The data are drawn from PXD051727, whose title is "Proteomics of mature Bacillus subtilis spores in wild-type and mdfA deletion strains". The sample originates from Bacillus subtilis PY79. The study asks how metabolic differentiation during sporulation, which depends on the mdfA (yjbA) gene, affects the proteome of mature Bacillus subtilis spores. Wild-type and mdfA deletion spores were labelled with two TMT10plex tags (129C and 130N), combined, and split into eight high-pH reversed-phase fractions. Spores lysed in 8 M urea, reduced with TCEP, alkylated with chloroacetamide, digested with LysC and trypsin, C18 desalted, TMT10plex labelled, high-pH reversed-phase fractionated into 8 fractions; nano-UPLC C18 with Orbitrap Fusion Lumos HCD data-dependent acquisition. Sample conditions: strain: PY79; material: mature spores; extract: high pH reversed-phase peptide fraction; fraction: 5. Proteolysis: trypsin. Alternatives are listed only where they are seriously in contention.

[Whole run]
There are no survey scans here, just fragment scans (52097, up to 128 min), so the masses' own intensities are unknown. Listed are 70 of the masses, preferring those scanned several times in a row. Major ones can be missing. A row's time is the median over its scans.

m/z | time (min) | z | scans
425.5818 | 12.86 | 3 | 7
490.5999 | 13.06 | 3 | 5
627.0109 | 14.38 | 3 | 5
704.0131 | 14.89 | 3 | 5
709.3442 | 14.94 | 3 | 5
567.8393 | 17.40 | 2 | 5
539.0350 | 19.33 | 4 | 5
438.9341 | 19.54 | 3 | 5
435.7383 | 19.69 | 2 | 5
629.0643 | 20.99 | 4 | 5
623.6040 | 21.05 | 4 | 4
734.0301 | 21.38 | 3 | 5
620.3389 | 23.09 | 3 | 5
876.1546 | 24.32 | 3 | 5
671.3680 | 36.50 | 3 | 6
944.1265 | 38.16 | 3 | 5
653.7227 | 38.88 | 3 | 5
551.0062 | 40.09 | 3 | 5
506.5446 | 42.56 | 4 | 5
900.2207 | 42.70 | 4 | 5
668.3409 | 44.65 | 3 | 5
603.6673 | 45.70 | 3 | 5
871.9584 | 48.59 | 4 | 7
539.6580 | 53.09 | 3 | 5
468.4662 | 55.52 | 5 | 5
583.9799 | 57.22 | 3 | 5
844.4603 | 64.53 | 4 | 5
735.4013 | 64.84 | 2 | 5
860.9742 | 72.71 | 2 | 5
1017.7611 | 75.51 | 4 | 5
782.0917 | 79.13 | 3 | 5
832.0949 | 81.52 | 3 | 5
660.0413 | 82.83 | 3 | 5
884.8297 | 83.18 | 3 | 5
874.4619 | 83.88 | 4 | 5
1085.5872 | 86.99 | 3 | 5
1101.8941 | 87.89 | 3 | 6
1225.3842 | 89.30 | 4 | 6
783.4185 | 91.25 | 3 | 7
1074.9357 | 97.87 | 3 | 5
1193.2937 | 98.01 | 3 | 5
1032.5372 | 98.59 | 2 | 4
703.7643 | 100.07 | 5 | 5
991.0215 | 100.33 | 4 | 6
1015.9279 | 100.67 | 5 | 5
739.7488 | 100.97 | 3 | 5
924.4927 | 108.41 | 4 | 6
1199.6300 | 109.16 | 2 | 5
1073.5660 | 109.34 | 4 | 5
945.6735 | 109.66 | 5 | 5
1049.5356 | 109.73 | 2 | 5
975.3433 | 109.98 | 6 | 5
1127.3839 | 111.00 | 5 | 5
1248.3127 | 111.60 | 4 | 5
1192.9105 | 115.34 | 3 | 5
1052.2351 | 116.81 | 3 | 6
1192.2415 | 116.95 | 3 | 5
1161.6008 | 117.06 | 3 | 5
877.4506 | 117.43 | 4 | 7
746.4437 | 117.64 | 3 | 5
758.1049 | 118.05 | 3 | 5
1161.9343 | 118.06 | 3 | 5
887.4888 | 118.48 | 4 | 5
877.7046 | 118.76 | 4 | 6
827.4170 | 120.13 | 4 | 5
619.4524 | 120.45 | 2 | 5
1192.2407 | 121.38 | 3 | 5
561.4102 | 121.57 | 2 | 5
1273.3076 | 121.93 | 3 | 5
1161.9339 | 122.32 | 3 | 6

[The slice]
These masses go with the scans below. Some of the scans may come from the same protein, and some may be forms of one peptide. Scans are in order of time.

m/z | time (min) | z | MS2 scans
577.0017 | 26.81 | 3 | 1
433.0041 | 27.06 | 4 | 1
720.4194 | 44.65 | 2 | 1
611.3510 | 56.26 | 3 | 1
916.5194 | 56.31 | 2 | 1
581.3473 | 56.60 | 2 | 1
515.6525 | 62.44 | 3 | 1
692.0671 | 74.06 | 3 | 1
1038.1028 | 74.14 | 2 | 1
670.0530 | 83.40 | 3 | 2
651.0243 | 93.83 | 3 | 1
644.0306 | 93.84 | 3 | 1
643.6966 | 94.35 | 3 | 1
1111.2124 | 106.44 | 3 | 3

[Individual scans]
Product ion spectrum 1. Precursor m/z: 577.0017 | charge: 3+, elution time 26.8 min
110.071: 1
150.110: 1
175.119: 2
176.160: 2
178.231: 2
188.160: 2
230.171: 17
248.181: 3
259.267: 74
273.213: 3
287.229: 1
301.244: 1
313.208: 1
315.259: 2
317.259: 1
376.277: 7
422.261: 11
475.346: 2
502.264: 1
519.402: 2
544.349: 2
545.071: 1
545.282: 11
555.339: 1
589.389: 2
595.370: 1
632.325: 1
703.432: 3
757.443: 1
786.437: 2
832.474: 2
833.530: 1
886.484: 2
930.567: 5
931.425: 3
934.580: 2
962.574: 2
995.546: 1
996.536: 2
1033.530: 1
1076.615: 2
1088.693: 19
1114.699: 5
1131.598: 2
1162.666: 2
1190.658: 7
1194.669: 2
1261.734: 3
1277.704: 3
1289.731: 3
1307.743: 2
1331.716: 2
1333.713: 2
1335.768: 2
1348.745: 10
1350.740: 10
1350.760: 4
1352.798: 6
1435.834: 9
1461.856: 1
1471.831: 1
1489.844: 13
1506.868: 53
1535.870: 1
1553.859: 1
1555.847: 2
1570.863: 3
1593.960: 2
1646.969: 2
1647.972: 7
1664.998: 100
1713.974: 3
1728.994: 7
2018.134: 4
Annotation: intact tag at 230.171, y1 at 376.277, b6-CH4SO at 1190.658, parent at 1728.994, y7 at 1352.798, b7-CH4SO at 1289.731, y4 at 703.432, b5-CH4SO at 1076.615, y3 at 589.389, b4-CH4SO at 962.574, y2 at 475.346, y7-NH3 at 1335.768, y5 at 832.474, y6++ at 595.370, b3-CH4SO at 833.530
Rank 1: (tmt)-M(ox)YK(tmt)ENNVK(tmt)
Estimated confidence: 0.90

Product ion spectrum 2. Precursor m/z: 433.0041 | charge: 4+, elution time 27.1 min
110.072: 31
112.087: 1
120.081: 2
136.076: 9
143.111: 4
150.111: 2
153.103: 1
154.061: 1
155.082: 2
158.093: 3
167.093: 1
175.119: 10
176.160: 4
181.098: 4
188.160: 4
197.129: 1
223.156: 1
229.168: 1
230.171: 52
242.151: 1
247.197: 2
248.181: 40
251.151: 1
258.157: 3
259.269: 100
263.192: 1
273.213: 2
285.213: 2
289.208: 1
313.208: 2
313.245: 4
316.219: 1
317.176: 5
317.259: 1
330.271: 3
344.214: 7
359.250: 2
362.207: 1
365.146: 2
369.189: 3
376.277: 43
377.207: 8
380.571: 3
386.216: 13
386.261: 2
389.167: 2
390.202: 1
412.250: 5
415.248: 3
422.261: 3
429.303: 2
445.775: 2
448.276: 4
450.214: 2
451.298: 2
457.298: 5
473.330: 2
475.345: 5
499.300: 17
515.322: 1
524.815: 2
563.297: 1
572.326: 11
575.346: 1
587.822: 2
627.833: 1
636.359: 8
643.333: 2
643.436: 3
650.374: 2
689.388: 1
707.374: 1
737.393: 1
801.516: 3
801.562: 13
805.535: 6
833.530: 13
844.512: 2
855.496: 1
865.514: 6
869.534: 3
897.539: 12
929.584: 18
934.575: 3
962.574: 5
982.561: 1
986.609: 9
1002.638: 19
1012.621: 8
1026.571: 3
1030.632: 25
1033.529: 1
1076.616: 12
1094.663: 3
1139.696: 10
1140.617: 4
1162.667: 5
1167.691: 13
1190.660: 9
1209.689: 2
Annotation: intact tag at 230.171, y1 at 376.277, b3-CH4SO at 833.530, b5-CH4SO at 1076.616, immonium Y at 136.076, b6-CH4SO at 1190.660, b1 at 377.207, b4-CH4SO at 962.574, y2 at 475.345, b5 at 1140.617, a3 at 869.534, b4 at 1026.571, y1-NH3 at 359.250, b6++ at 627.833
Rank 1: (tmt)-M(ox)YK(tmt)ENNVK(tmt)
Estimated confidence: 0.90

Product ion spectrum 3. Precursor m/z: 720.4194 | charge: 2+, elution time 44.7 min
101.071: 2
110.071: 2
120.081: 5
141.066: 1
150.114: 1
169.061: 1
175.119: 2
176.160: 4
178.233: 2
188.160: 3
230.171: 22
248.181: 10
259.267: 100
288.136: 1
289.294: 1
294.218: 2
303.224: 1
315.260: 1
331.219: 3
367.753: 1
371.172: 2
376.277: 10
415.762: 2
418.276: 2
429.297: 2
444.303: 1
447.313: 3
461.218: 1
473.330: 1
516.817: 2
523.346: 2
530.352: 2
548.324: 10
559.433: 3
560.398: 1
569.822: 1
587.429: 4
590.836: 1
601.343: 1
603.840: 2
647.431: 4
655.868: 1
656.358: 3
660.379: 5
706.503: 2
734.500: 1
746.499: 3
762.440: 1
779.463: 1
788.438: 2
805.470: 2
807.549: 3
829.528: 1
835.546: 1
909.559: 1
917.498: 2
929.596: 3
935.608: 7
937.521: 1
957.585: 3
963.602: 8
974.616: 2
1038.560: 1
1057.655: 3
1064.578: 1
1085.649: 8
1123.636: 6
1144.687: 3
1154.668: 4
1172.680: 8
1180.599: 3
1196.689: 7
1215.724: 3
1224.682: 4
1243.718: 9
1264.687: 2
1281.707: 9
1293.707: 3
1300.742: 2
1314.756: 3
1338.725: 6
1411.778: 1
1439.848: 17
Annotation: intact tag at 230.171, y1 at 376.277, immonium F at 120.081, b4 at 660.379, b1 at 331.219, y2 at 523.346, immonium Q at 101.071, b5 at 788.438, b2 at 444.303, y4-NH3 at 762.440, y4 at 779.463, a1 at 303.224
Rank 1: (tmt)-TLTDQQFK(tmt) isolated at M+1
Estimated confidence: 0.80

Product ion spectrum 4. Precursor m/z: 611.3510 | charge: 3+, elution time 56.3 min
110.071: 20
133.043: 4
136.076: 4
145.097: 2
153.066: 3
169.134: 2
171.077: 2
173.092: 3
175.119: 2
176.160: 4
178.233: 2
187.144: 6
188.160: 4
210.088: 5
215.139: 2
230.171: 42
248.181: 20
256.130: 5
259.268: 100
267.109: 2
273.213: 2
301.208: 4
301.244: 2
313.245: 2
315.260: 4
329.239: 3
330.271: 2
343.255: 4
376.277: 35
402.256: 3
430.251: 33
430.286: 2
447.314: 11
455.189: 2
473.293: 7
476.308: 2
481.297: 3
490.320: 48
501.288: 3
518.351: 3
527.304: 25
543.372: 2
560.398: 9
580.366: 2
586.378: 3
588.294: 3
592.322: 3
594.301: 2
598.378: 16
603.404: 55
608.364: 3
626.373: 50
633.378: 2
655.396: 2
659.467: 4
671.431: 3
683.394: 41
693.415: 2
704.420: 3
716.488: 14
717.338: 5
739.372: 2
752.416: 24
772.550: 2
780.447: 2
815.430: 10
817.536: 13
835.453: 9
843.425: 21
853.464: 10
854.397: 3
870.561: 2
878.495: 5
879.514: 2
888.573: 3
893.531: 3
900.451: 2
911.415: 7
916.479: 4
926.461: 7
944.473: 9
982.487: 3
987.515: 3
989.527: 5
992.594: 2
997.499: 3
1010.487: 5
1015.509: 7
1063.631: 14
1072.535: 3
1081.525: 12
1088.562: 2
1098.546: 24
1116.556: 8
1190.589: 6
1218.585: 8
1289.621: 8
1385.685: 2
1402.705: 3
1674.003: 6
Annotation: y3 at 603.404, b4 at 626.373, y2 at 490.320, intact tag at 230.171, b5 at 683.394, y1 at 376.277, b2 at 430.251, b3 at 527.304, b9-H2O at 1098.546, b6 at 843.425, a4 at 598.378, y4 at 716.488, y5 at 817.536, a6 at 815.430, b7 at 944.473, b9 at 1116.556, b8 at 1015.509, y2-NH3 at 473.293, b7-H2O at 926.461, int(TI-CO) at 187.144, b1 at 301.208, immonium C(cam) at 133.043, a7 at 916.479, y3-NH3 at 586.378, y6 at 888.573, b4-H2O at 608.364, a8 at 987.515, a2 at 402.256, b8-H2O at 997.499, int(TA) at 173.092, int(TI) at 215.139, int(TA-CO) at 145.097, a9 at 1088.562, a5 at 655.396, a1 at 273.213, y6-H2O at 870.561
Rank 1: (tmt)-AEPVGC(cam)TATILNK(tmt)
Estimated confidence: 0.99

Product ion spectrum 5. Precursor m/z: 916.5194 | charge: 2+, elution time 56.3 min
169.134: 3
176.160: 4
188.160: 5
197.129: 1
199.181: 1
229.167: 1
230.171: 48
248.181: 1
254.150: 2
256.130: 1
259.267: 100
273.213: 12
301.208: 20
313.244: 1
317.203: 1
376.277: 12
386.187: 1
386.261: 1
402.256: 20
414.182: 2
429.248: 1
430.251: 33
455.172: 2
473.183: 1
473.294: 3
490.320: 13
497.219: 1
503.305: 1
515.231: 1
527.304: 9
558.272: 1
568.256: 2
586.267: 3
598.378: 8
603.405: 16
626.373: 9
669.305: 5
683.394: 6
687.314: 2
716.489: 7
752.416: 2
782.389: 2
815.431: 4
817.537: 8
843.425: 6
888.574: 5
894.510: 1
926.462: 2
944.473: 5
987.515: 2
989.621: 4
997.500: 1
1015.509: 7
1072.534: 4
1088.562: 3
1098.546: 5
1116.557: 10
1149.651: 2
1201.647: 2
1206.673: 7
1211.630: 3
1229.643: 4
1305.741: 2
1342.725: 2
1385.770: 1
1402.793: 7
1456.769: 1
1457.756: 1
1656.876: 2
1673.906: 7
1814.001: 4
The same neutral mass as scan 4, at another charge and at about the same time. The peaks in common include that scan's b8, b9, y1, y2, y3, y4, y5 and y6.
Annotation: intact tag at 230.171, b2 at 430.251, a2 at 402.256, b1 at 301.208, y3 at 603.405, y2 at 490.320, a1 at 273.213, y1 at 376.277, b9 at 1116.557, b3 at 527.304, b4 at 626.373, y5 at 817.537, a4 at 598.378, y11 at 1402.793, b8 at 1015.509, y4 at 716.489, y9 at 1206.673, b6 at 843.425, b5 at 683.394, b7 at 944.473, b9-H2O at 1098.546, y6 at 888.574, y7 at 989.621, a6 at 815.431, b10 at 1229.643, int(PV-CO) at 169.134, y2-NH3 at 473.294, a9 at 1088.562, b10-H2O at 1211.630, int(PVGC(cam)TA) at 586.267, b11 at 1342.725, int(PVGC(cam)) at 414.182, a8 at 987.515, y8 at 1149.651, a10 at 1201.647, y10 at 1305.741, int(PVG) at 254.150, b7-H2O at 926.462, b12 at 1456.769, int(PV) at 197.129, b8-H2O at 997.500, int(PVGC(cam)T) at 515.231, y11-NH3 at 1385.770
Rank 1: (tmt)-AEPVGC(cam)TATILNK(tmt)
Estimated confidence: 0.99

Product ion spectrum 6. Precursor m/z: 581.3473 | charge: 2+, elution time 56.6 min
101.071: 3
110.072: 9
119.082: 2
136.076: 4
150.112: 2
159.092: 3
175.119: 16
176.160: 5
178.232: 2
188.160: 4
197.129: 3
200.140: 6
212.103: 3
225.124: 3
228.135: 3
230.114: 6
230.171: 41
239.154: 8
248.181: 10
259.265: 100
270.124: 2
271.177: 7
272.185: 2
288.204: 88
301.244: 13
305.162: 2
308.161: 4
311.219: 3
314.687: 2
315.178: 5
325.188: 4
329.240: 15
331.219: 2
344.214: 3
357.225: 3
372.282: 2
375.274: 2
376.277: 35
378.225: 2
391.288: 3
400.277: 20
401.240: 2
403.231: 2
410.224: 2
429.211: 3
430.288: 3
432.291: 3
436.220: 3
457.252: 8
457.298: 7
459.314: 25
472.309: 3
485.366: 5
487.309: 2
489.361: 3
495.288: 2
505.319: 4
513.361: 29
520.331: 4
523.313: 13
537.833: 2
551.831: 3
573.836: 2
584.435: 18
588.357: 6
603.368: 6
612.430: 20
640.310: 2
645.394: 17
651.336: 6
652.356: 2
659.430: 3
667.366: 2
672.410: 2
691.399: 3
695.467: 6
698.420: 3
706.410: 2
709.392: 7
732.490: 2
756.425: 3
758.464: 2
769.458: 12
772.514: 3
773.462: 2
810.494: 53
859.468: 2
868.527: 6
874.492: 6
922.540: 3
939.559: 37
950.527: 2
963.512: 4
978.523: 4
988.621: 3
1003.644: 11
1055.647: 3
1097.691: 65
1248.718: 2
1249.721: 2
Annotation: y2 at 288.204, b6-CH4SO at 810.494, intact tag at 230.171, b3 at 513.361, b2 at 400.277, b4 at 612.430, a4 at 584.435, y1 at 175.119, b1 at 329.240, a1 at 301.244, y7-CH4SO at 769.458, y2-NH3 at 271.177, b5-CH4SO at 695.467, b6 at 874.492, a3 at 485.366, y6-CH4SO at 698.420, a2 at 372.282, y3 at 403.231
Rank 1: (tmt)-VALVM(ox)DLR
Estimated confidence: 0.99

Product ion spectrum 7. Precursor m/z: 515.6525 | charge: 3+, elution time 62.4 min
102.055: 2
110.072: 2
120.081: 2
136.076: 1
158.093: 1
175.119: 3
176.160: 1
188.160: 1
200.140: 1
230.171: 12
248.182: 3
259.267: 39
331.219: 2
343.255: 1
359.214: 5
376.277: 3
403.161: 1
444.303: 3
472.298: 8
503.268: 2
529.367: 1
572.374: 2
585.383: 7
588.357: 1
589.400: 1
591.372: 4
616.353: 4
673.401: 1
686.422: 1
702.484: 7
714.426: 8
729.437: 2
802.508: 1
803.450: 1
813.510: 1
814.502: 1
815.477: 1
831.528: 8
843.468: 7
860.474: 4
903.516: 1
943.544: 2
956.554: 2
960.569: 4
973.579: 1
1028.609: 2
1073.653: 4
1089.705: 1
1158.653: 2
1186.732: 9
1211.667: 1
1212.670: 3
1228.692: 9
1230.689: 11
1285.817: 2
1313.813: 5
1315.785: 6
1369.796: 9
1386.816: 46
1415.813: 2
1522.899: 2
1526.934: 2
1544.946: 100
Annotation: parent at 1544.946, intact tag at 230.171, y8 at 1186.732, b4 at 714.426, y5 at 831.528, b2 at 472.298, b5 at 843.468, b3 at 585.383, y4 at 702.484, b1 at 359.214, b7 at 1313.813, y7 at 1073.653, y6 at 960.569, y1 at 175.119, a2 at 444.303, y3-NH3 at 572.374, b6 at 956.554, int(EELK(tmt)) at 729.437, a1 at 331.219, immonium E at 102.055, a7 at 1285.817, y6-NH3 at 943.544, a5 at 815.477, y5-H2O at 813.510, y1-NH3 at 158.093, y3 at 589.400, y5-NH3 at 814.502
Rank 1: (tmt)-ELLEELK(tmt)GR
Estimated confidence: 0.99

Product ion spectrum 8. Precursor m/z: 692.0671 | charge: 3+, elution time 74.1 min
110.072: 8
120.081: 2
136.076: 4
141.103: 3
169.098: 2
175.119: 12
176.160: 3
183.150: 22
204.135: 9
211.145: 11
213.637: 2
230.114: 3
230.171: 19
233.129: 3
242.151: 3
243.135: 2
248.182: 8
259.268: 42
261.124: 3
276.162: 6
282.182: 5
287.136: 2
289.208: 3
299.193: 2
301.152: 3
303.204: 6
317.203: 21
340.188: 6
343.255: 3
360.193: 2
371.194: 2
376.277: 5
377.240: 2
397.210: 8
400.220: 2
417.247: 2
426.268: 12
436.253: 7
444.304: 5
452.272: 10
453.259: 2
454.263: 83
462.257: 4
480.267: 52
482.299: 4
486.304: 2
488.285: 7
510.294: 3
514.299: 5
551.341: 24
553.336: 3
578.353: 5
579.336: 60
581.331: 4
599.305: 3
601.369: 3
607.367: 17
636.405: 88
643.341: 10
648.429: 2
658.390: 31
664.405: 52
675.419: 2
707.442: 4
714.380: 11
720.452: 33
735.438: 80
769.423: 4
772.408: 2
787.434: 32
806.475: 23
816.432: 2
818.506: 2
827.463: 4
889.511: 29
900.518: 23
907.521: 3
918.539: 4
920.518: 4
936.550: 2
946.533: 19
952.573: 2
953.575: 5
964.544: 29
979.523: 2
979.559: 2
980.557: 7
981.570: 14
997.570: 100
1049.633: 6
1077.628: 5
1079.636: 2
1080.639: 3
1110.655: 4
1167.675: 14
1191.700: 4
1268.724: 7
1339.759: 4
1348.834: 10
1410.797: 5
Annotation: y9 at 997.570, a4 at 636.405, b2 at 454.263, b5 at 735.438, b4 at 664.405, y7 at 787.434, y6 at 658.390, b7-H2O at 889.511, b8 at 964.544, b6 at 806.475, y8 at 900.518, int(PL-CO) at 183.150, b1 at 317.203, intact tag at 230.171, b8-H2O at 946.533, y11 at 1167.675, a2 at 426.268, y1 at 175.119, int(PL) at 211.145, immonium H at 110.072, int(PLEG) at 397.210, b2-H2O at 436.253, y4 at 488.285, y12 at 1268.724, a9 at 1049.633, b3++ at 276.162, int(PLE) at 340.188, int(PLA) at 282.182, y14 at 1410.797, b9 at 1077.628, y13 at 1339.759, a5 at 707.442, y7-H2O at 769.423, y10 at 1110.655, int(PLEGIA) at 581.331, int(PLEGI) at 510.294, int(ATG) at 230.114, y5 at 601.369, a1 at 289.208, b7 at 907.521, int(GIA) at 242.151, int(AATG) at 301.152, y9-H2O at 979.559, y2-NH3 at 287.136, a8 at 936.550, int(LE) at 243.135, y3 at 417.247, int(EGIA) at 371.194, y3-NH3 at 400.220
Rank 1: (tmt)-SHPLAATGLPLEGIALER
Estimated confidence: 0.99

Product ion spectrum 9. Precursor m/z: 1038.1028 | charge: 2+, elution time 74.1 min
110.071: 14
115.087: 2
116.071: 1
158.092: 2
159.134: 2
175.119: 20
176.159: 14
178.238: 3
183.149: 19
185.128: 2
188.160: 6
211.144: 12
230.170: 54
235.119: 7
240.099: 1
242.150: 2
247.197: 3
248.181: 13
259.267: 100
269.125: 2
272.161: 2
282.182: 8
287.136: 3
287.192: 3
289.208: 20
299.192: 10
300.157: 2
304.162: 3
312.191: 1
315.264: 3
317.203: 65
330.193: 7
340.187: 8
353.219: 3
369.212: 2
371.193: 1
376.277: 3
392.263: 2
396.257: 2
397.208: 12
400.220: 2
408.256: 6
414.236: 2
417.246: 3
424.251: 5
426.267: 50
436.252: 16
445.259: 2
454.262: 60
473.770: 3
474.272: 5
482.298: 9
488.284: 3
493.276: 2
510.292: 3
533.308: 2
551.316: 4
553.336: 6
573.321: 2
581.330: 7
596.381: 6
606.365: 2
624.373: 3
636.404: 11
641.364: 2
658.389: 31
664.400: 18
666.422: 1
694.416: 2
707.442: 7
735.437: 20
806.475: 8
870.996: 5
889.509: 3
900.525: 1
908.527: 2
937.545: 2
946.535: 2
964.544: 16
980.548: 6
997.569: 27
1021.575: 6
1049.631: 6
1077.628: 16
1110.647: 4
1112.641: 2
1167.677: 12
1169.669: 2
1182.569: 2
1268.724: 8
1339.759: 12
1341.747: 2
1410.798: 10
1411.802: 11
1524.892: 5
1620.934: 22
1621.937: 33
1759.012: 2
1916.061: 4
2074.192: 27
Annotation: b1 at 317.203, b2 at 454.262, intact tag at 230.170, a2 at 426.267, y16 13C at 1621.937, y6 at 658.389, parent at 2074.192, y9 at 997.569, y16 at 1620.934, a1 at 289.208, y1 at 175.119, b5 at 735.437, int(PL-CO) at 183.149, b4 at 664.400, b8 at 964.544, b9 at 1077.628, b2-H2O at 436.252, immonium H at 110.071, y11 at 1167.677, int(PL) at 211.144, y13 at 1339.759, int(PLEG) at 397.208, y14 13C at 1411.802, a4 at 636.404, y14 at 1410.798, int(PLE) at 340.187, b6 at 806.475, y12 at 1268.724, int(PLA) at 282.182, a5 at 707.442, int(PLEGIA) at 581.330, int(HP) at 235.119, y9-NH3 at 980.548, a9 at 1049.631, y17-NH3++ at 870.996, b3 at 551.316, y10 at 1110.647, int(PLAA) at 353.219, y4 at 488.284, y3 at 417.246, int(PLEGI) at 510.292, y2 at 304.162, y2-NH3 at 287.136, b7-H2O at 889.509, y3-NH3 at 400.220, int(TGLP) at 369.212, int(GIA) at 242.150, int(TGL) at 272.161, int(LA) at 185.128, b3-H2O at 533.308, y1-NH3 at 158.092, int(LEG) at 300.157, b8-H2O at 946.535, y6-NH3 at 641.364, int(EGIA) at 371.193, y8 at 900.525
Rank 1: (tmt)-SHPLAATGLPLEGIALER isolated at M+1
Estimated confidence: 0.99

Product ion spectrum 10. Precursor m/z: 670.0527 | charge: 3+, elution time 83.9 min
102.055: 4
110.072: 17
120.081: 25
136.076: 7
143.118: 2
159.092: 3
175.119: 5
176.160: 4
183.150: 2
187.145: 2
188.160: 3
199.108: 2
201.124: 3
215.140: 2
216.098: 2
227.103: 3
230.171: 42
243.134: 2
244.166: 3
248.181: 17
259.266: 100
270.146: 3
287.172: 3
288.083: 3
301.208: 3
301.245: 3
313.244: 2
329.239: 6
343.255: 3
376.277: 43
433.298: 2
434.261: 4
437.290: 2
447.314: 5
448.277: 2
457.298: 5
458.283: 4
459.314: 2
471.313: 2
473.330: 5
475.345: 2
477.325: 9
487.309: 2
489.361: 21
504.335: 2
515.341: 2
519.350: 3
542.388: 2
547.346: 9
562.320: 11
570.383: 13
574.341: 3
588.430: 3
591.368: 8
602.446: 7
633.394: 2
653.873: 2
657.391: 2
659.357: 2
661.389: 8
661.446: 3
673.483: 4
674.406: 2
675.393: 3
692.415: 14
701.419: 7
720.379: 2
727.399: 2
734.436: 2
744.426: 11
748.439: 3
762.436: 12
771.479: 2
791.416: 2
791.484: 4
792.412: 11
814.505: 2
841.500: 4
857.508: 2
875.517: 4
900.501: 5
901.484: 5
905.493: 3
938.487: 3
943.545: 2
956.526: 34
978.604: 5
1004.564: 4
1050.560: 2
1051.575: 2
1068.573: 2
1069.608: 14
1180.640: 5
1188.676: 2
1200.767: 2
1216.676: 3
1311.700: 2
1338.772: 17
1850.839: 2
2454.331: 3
Annotation: y1 at 376.277, intact tag at 230.171, immonium F at 120.081, y2 at 489.361, b5 at 762.436, b5-H2O at 744.426, b3 at 562.320, b4 at 661.389, y3 at 602.446, b6 at 875.517, y4 at 673.483, b7 at 1004.564, immonium E at 102.055, b1 at 301.208, b2 at 448.277, a4 at 633.394, b6-H2O at 857.508
Rank 1: (tmt)-AFNVTLEN(deam)N(deam)TALLK(tmt)
Estimated confidence: 0.40
Also possible: (tmt)-AFNVTLENN(deam)TALLK(tmt) isolated at M+1 [0.30]; (tmt)-AFNVTLEN(deam)NTALLK(tmt) isolated at M+1 [0.25]
Likely interfering peptide: (tmt)-VQLVGDDLFVTNTK(tmt) (3+, m/z 669.72): b2 at 457.298, y2 at 477.325, b3 at 570.383, y3 at 591.368, y4 at 692.415, y5 at 791.484, b6 at 841.500, b7 at 956.526, b8 at 1069.608, b9 at 1216.676

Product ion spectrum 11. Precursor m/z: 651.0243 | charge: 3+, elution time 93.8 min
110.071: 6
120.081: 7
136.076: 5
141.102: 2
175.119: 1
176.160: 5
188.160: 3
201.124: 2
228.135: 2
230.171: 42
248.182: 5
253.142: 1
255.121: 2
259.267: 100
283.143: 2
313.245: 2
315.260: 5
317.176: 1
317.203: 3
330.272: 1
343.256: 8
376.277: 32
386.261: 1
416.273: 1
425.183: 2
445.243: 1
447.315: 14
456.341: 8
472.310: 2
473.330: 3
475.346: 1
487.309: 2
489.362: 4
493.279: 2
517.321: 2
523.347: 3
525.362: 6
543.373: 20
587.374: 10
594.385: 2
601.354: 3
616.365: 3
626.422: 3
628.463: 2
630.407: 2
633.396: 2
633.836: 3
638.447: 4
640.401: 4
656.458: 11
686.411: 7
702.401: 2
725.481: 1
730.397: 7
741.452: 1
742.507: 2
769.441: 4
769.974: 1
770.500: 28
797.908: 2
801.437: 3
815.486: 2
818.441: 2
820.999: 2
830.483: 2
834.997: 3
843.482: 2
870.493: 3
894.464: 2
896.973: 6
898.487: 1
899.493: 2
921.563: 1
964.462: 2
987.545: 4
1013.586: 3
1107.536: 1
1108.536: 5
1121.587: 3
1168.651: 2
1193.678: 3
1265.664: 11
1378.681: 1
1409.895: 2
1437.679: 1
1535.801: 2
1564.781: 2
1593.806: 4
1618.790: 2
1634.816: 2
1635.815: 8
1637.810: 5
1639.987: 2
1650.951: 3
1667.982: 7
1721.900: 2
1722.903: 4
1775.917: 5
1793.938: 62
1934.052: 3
Annotation: intact tag at 230.171, y1 at 376.277, b10 at 1265.664, immonium F at 120.081, y3 at 686.411, immonium Y at 136.076, y2 at 523.347, b1 at 317.203, y7 at 1121.587, b6 at 830.483, b3 at 517.321, b4 at 630.407, y5 at 894.464, y11 at 1535.801, b2 at 416.273
Rank 1: (tmt)-SVTLAENLADYFK(tmt) + a sodium ion in place of a proton (+21.982 Da) (site open)
Estimated confidence: 0.40

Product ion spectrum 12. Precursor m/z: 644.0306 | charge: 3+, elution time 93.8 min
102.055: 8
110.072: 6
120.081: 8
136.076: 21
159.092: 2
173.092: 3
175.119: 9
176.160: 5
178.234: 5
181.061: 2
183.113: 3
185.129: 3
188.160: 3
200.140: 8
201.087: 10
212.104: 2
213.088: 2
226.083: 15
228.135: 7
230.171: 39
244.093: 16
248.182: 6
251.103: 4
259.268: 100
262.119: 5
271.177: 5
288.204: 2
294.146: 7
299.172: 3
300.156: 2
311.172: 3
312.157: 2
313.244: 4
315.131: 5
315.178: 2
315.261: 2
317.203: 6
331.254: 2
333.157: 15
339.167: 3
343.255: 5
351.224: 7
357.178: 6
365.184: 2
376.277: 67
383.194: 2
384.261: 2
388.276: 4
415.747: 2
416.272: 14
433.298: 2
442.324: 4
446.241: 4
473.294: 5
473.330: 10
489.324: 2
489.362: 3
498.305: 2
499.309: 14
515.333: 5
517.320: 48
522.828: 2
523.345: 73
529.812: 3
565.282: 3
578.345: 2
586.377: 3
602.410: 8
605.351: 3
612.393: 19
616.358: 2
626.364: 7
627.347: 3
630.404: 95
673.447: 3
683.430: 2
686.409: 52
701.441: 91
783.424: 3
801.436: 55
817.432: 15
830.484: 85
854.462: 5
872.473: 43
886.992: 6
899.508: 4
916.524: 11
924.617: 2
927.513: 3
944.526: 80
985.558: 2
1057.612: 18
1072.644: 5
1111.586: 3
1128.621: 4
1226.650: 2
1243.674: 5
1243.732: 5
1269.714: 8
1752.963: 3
Annotation: b4 at 630.404, b5 at 701.441, b6 at 830.484, b7 at 944.526, y2 at 523.345, y1 at 376.277, y4 at 801.436, y3 at 686.409, b3 at 517.320, y5 at 872.473, intact tag at 230.171, immonium Y at 136.076, b4-H2O at 612.393, b8 at 1057.612, int(EN) at 244.093, int(EN-H2O) at 226.083, b3-H2O at 499.309, b2 at 416.272, int(AE) at 201.087, immonium E at 102.055, a4 at 602.410, immonium F at 120.081, int(NL-CO) at 200.140, int(NL) at 228.135, b1 at 317.203, int(ENL) at 357.178, b10 at 1243.674, y5-H2O at 854.462, int(AEN) at 315.131, a2 at 388.276, int(ENL-H2O) at 339.167, y4-H2O at 783.424, int(AE-CO) at 173.092, int(LA) at 185.129, int(NLA) at 299.172, a5 at 673.447, a3 at 489.324, y6 at 985.558, b10-NH3 at 1226.650, b5-H2O at 683.430, int(LAD) at 300.156
Rank 1: (tmt)-SVTLAENLADYFK(tmt) isolated at M+1
Estimated confidence: 0.99

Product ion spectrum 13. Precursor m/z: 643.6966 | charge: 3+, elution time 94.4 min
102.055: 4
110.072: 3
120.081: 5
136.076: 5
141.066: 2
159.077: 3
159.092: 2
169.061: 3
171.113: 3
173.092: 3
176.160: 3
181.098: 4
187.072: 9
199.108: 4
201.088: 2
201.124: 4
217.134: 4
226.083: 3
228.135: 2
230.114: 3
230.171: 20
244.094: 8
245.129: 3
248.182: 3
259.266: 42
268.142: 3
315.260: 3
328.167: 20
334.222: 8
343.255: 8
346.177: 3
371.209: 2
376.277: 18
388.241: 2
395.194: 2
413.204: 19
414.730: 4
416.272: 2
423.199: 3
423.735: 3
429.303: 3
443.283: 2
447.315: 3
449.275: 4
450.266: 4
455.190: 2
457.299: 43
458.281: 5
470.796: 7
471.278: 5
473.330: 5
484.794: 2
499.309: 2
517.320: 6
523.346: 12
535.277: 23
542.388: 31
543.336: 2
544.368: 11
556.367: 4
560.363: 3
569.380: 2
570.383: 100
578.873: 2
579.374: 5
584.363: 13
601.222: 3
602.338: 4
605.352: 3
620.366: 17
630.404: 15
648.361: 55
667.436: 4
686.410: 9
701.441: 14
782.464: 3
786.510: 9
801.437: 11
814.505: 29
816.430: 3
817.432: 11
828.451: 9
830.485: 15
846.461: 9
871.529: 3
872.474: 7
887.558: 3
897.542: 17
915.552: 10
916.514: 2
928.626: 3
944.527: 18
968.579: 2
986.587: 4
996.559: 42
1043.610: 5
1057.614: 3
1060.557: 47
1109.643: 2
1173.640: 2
Annotation: intact tag at 230.171, y1 at 376.277, b7 at 944.527, b6 at 830.485, b4 at 630.404, b5 at 701.441, y2 at 523.346, y4 at 801.437, y3 at 686.410, y5 at 872.474, b3 at 517.320, immonium Y at 136.076, immonium F at 120.081, immonium E at 102.055, b8 at 1057.614, b3-H2O at 499.309, b2 at 416.272
Rank 1: (tmt)-SVTLAENLADYFK(tmt)
Estimated confidence: 0.99

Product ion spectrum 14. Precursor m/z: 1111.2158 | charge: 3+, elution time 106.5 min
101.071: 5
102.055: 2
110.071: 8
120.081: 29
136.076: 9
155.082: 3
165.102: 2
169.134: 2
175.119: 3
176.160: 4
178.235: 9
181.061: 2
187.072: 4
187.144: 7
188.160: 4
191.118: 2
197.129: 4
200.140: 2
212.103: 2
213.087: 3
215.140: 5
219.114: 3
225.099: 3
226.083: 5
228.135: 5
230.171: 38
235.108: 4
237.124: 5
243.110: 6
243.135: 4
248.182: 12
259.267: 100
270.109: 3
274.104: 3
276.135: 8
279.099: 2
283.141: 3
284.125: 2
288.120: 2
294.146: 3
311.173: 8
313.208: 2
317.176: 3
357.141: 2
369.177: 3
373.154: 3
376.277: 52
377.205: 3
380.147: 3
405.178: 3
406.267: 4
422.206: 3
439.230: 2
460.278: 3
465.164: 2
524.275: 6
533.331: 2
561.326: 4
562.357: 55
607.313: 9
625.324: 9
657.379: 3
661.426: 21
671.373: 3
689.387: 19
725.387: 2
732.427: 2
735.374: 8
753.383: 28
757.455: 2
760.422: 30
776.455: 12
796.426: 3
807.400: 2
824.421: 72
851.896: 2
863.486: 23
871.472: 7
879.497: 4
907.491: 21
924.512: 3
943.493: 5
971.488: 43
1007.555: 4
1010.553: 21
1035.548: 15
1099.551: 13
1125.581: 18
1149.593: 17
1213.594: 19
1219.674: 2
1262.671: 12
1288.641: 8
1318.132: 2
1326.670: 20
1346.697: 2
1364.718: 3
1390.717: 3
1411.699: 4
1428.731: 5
Annotation: b5 at 824.421, y2 at 562.357, y1 at 376.277, b6 at 971.488, intact tag at 230.171, b5-CH4SO at 760.422, immonium F at 120.081, b4 at 753.383, y5 at 863.486, y6 at 1010.553, y3 at 661.426, b6-CH4SO at 907.491, b9 at 1326.670, b8 at 1213.594, b4-CH4SO at 689.387, y7 at 1125.581, b8-CH4SO at 1149.593, b7-CH4SO at 1035.548, b7 at 1099.551, y4 at 776.455, b9-CH4SO at 1262.671, immonium Y at 136.076, b3-H2O at 607.313, b3 at 625.324, int(FQ) at 276.135, b4-H2O at 735.374, y8 at 1288.641, int(LT-CO) at 187.144, int(QN) at 243.110, b2 at 524.275, int(LT) at 215.140, a6 at 943.493, immonium Q at 101.071, int(NL) at 228.135, int(LT-H2O) at 197.129, int(LE) at 243.135, int(GE) at 187.072, int(FS) at 235.108, b3-CH4SO at 561.326, b1 at 377.205, int(ESG) at 274.104, b2-CH4SO at 460.278, int(GET-H2O) at 270.109, int(AF) at 219.114, int(TYD) at 380.147, a5 at 796.426, int(YD) at 279.099, int(NL-CO) at 200.140, int(DFSD) at 465.164, int(GET) at 288.120, b5-NH3 at 807.400, a4 at 725.387, int(AF-CO) at 191.118, immonium E at 102.055
Rank 1: (tmt)-M(ox)FTQAFQNLTLESGETYDFSDVWK(tmt)
Estimated confidence: 0.99

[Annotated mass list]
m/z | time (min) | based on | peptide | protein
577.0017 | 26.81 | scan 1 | (tmt)-M(ox)YK(tmt)ENNVK(tmt) | ppaC
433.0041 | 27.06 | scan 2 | (tmt)-M(ox)YK(tmt)ENNVK(tmt) | ppaC
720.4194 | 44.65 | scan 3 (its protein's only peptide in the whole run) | (tmt)-TLTDQQFK(tmt) isolated at M+1 (uncertain) | yfiT, if the peptide is right (rests on one peptide)
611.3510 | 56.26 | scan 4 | (tmt)-AEPVGC(cam)TATILNK(tmt) | ppaC
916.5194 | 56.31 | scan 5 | (tmt)-AEPVGC(cam)TATILNK(tmt) | ppaC
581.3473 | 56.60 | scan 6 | (tmt)-VALVM(ox)DLR | yvcJ
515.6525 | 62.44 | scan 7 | (tmt)-ELLEELK(tmt)GR | yvcJ
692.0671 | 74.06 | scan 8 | (tmt)-SHPLAATGLPLEGIALER | yvcJ
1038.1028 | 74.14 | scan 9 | (tmt)-SHPLAATGLPLEGIALER isolated at M+1 | yvcJ
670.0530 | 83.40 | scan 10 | (tmt)-AFNVTLEN(deam)N(deam)TALLK(tmt) (uncertain) | ppaC
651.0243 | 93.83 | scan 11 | (tmt)-SVTLAENLADYFK(tmt) plus a sodium ion in place of a proton (+21.982 Da), site not determined (only a guess) | yvcJ, if the peptide is right
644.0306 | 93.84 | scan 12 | (tmt)-SVTLAENLADYFK(tmt) isolated at M+1 | yvcJ
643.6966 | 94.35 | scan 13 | (tmt)-SVTLAENLADYFK(tmt) | yvcJ
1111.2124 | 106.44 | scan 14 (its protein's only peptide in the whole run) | (tmt)-M(ox)FTQAFQNLTLESGETYDFSDVWK(tmt) | ipi (rests on one peptide)

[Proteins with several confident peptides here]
- Scans 1, 2, 4, 5 and 10: 3 peptides of Manganese-dependent inorganic pyrophosphatase (ppaC, P37487). These scans cover residues 113-133 and 277-290 of its 309 residues.
- Scans 6, 7, 8, 9, 12 and 13: 4 peptides of Nucleotide-binding protein YvcJ (yvcJ, O06973). These scans cover residues 62-69, 114-140 and 265-277 of its 295 residues. Scan 11 may belong here too.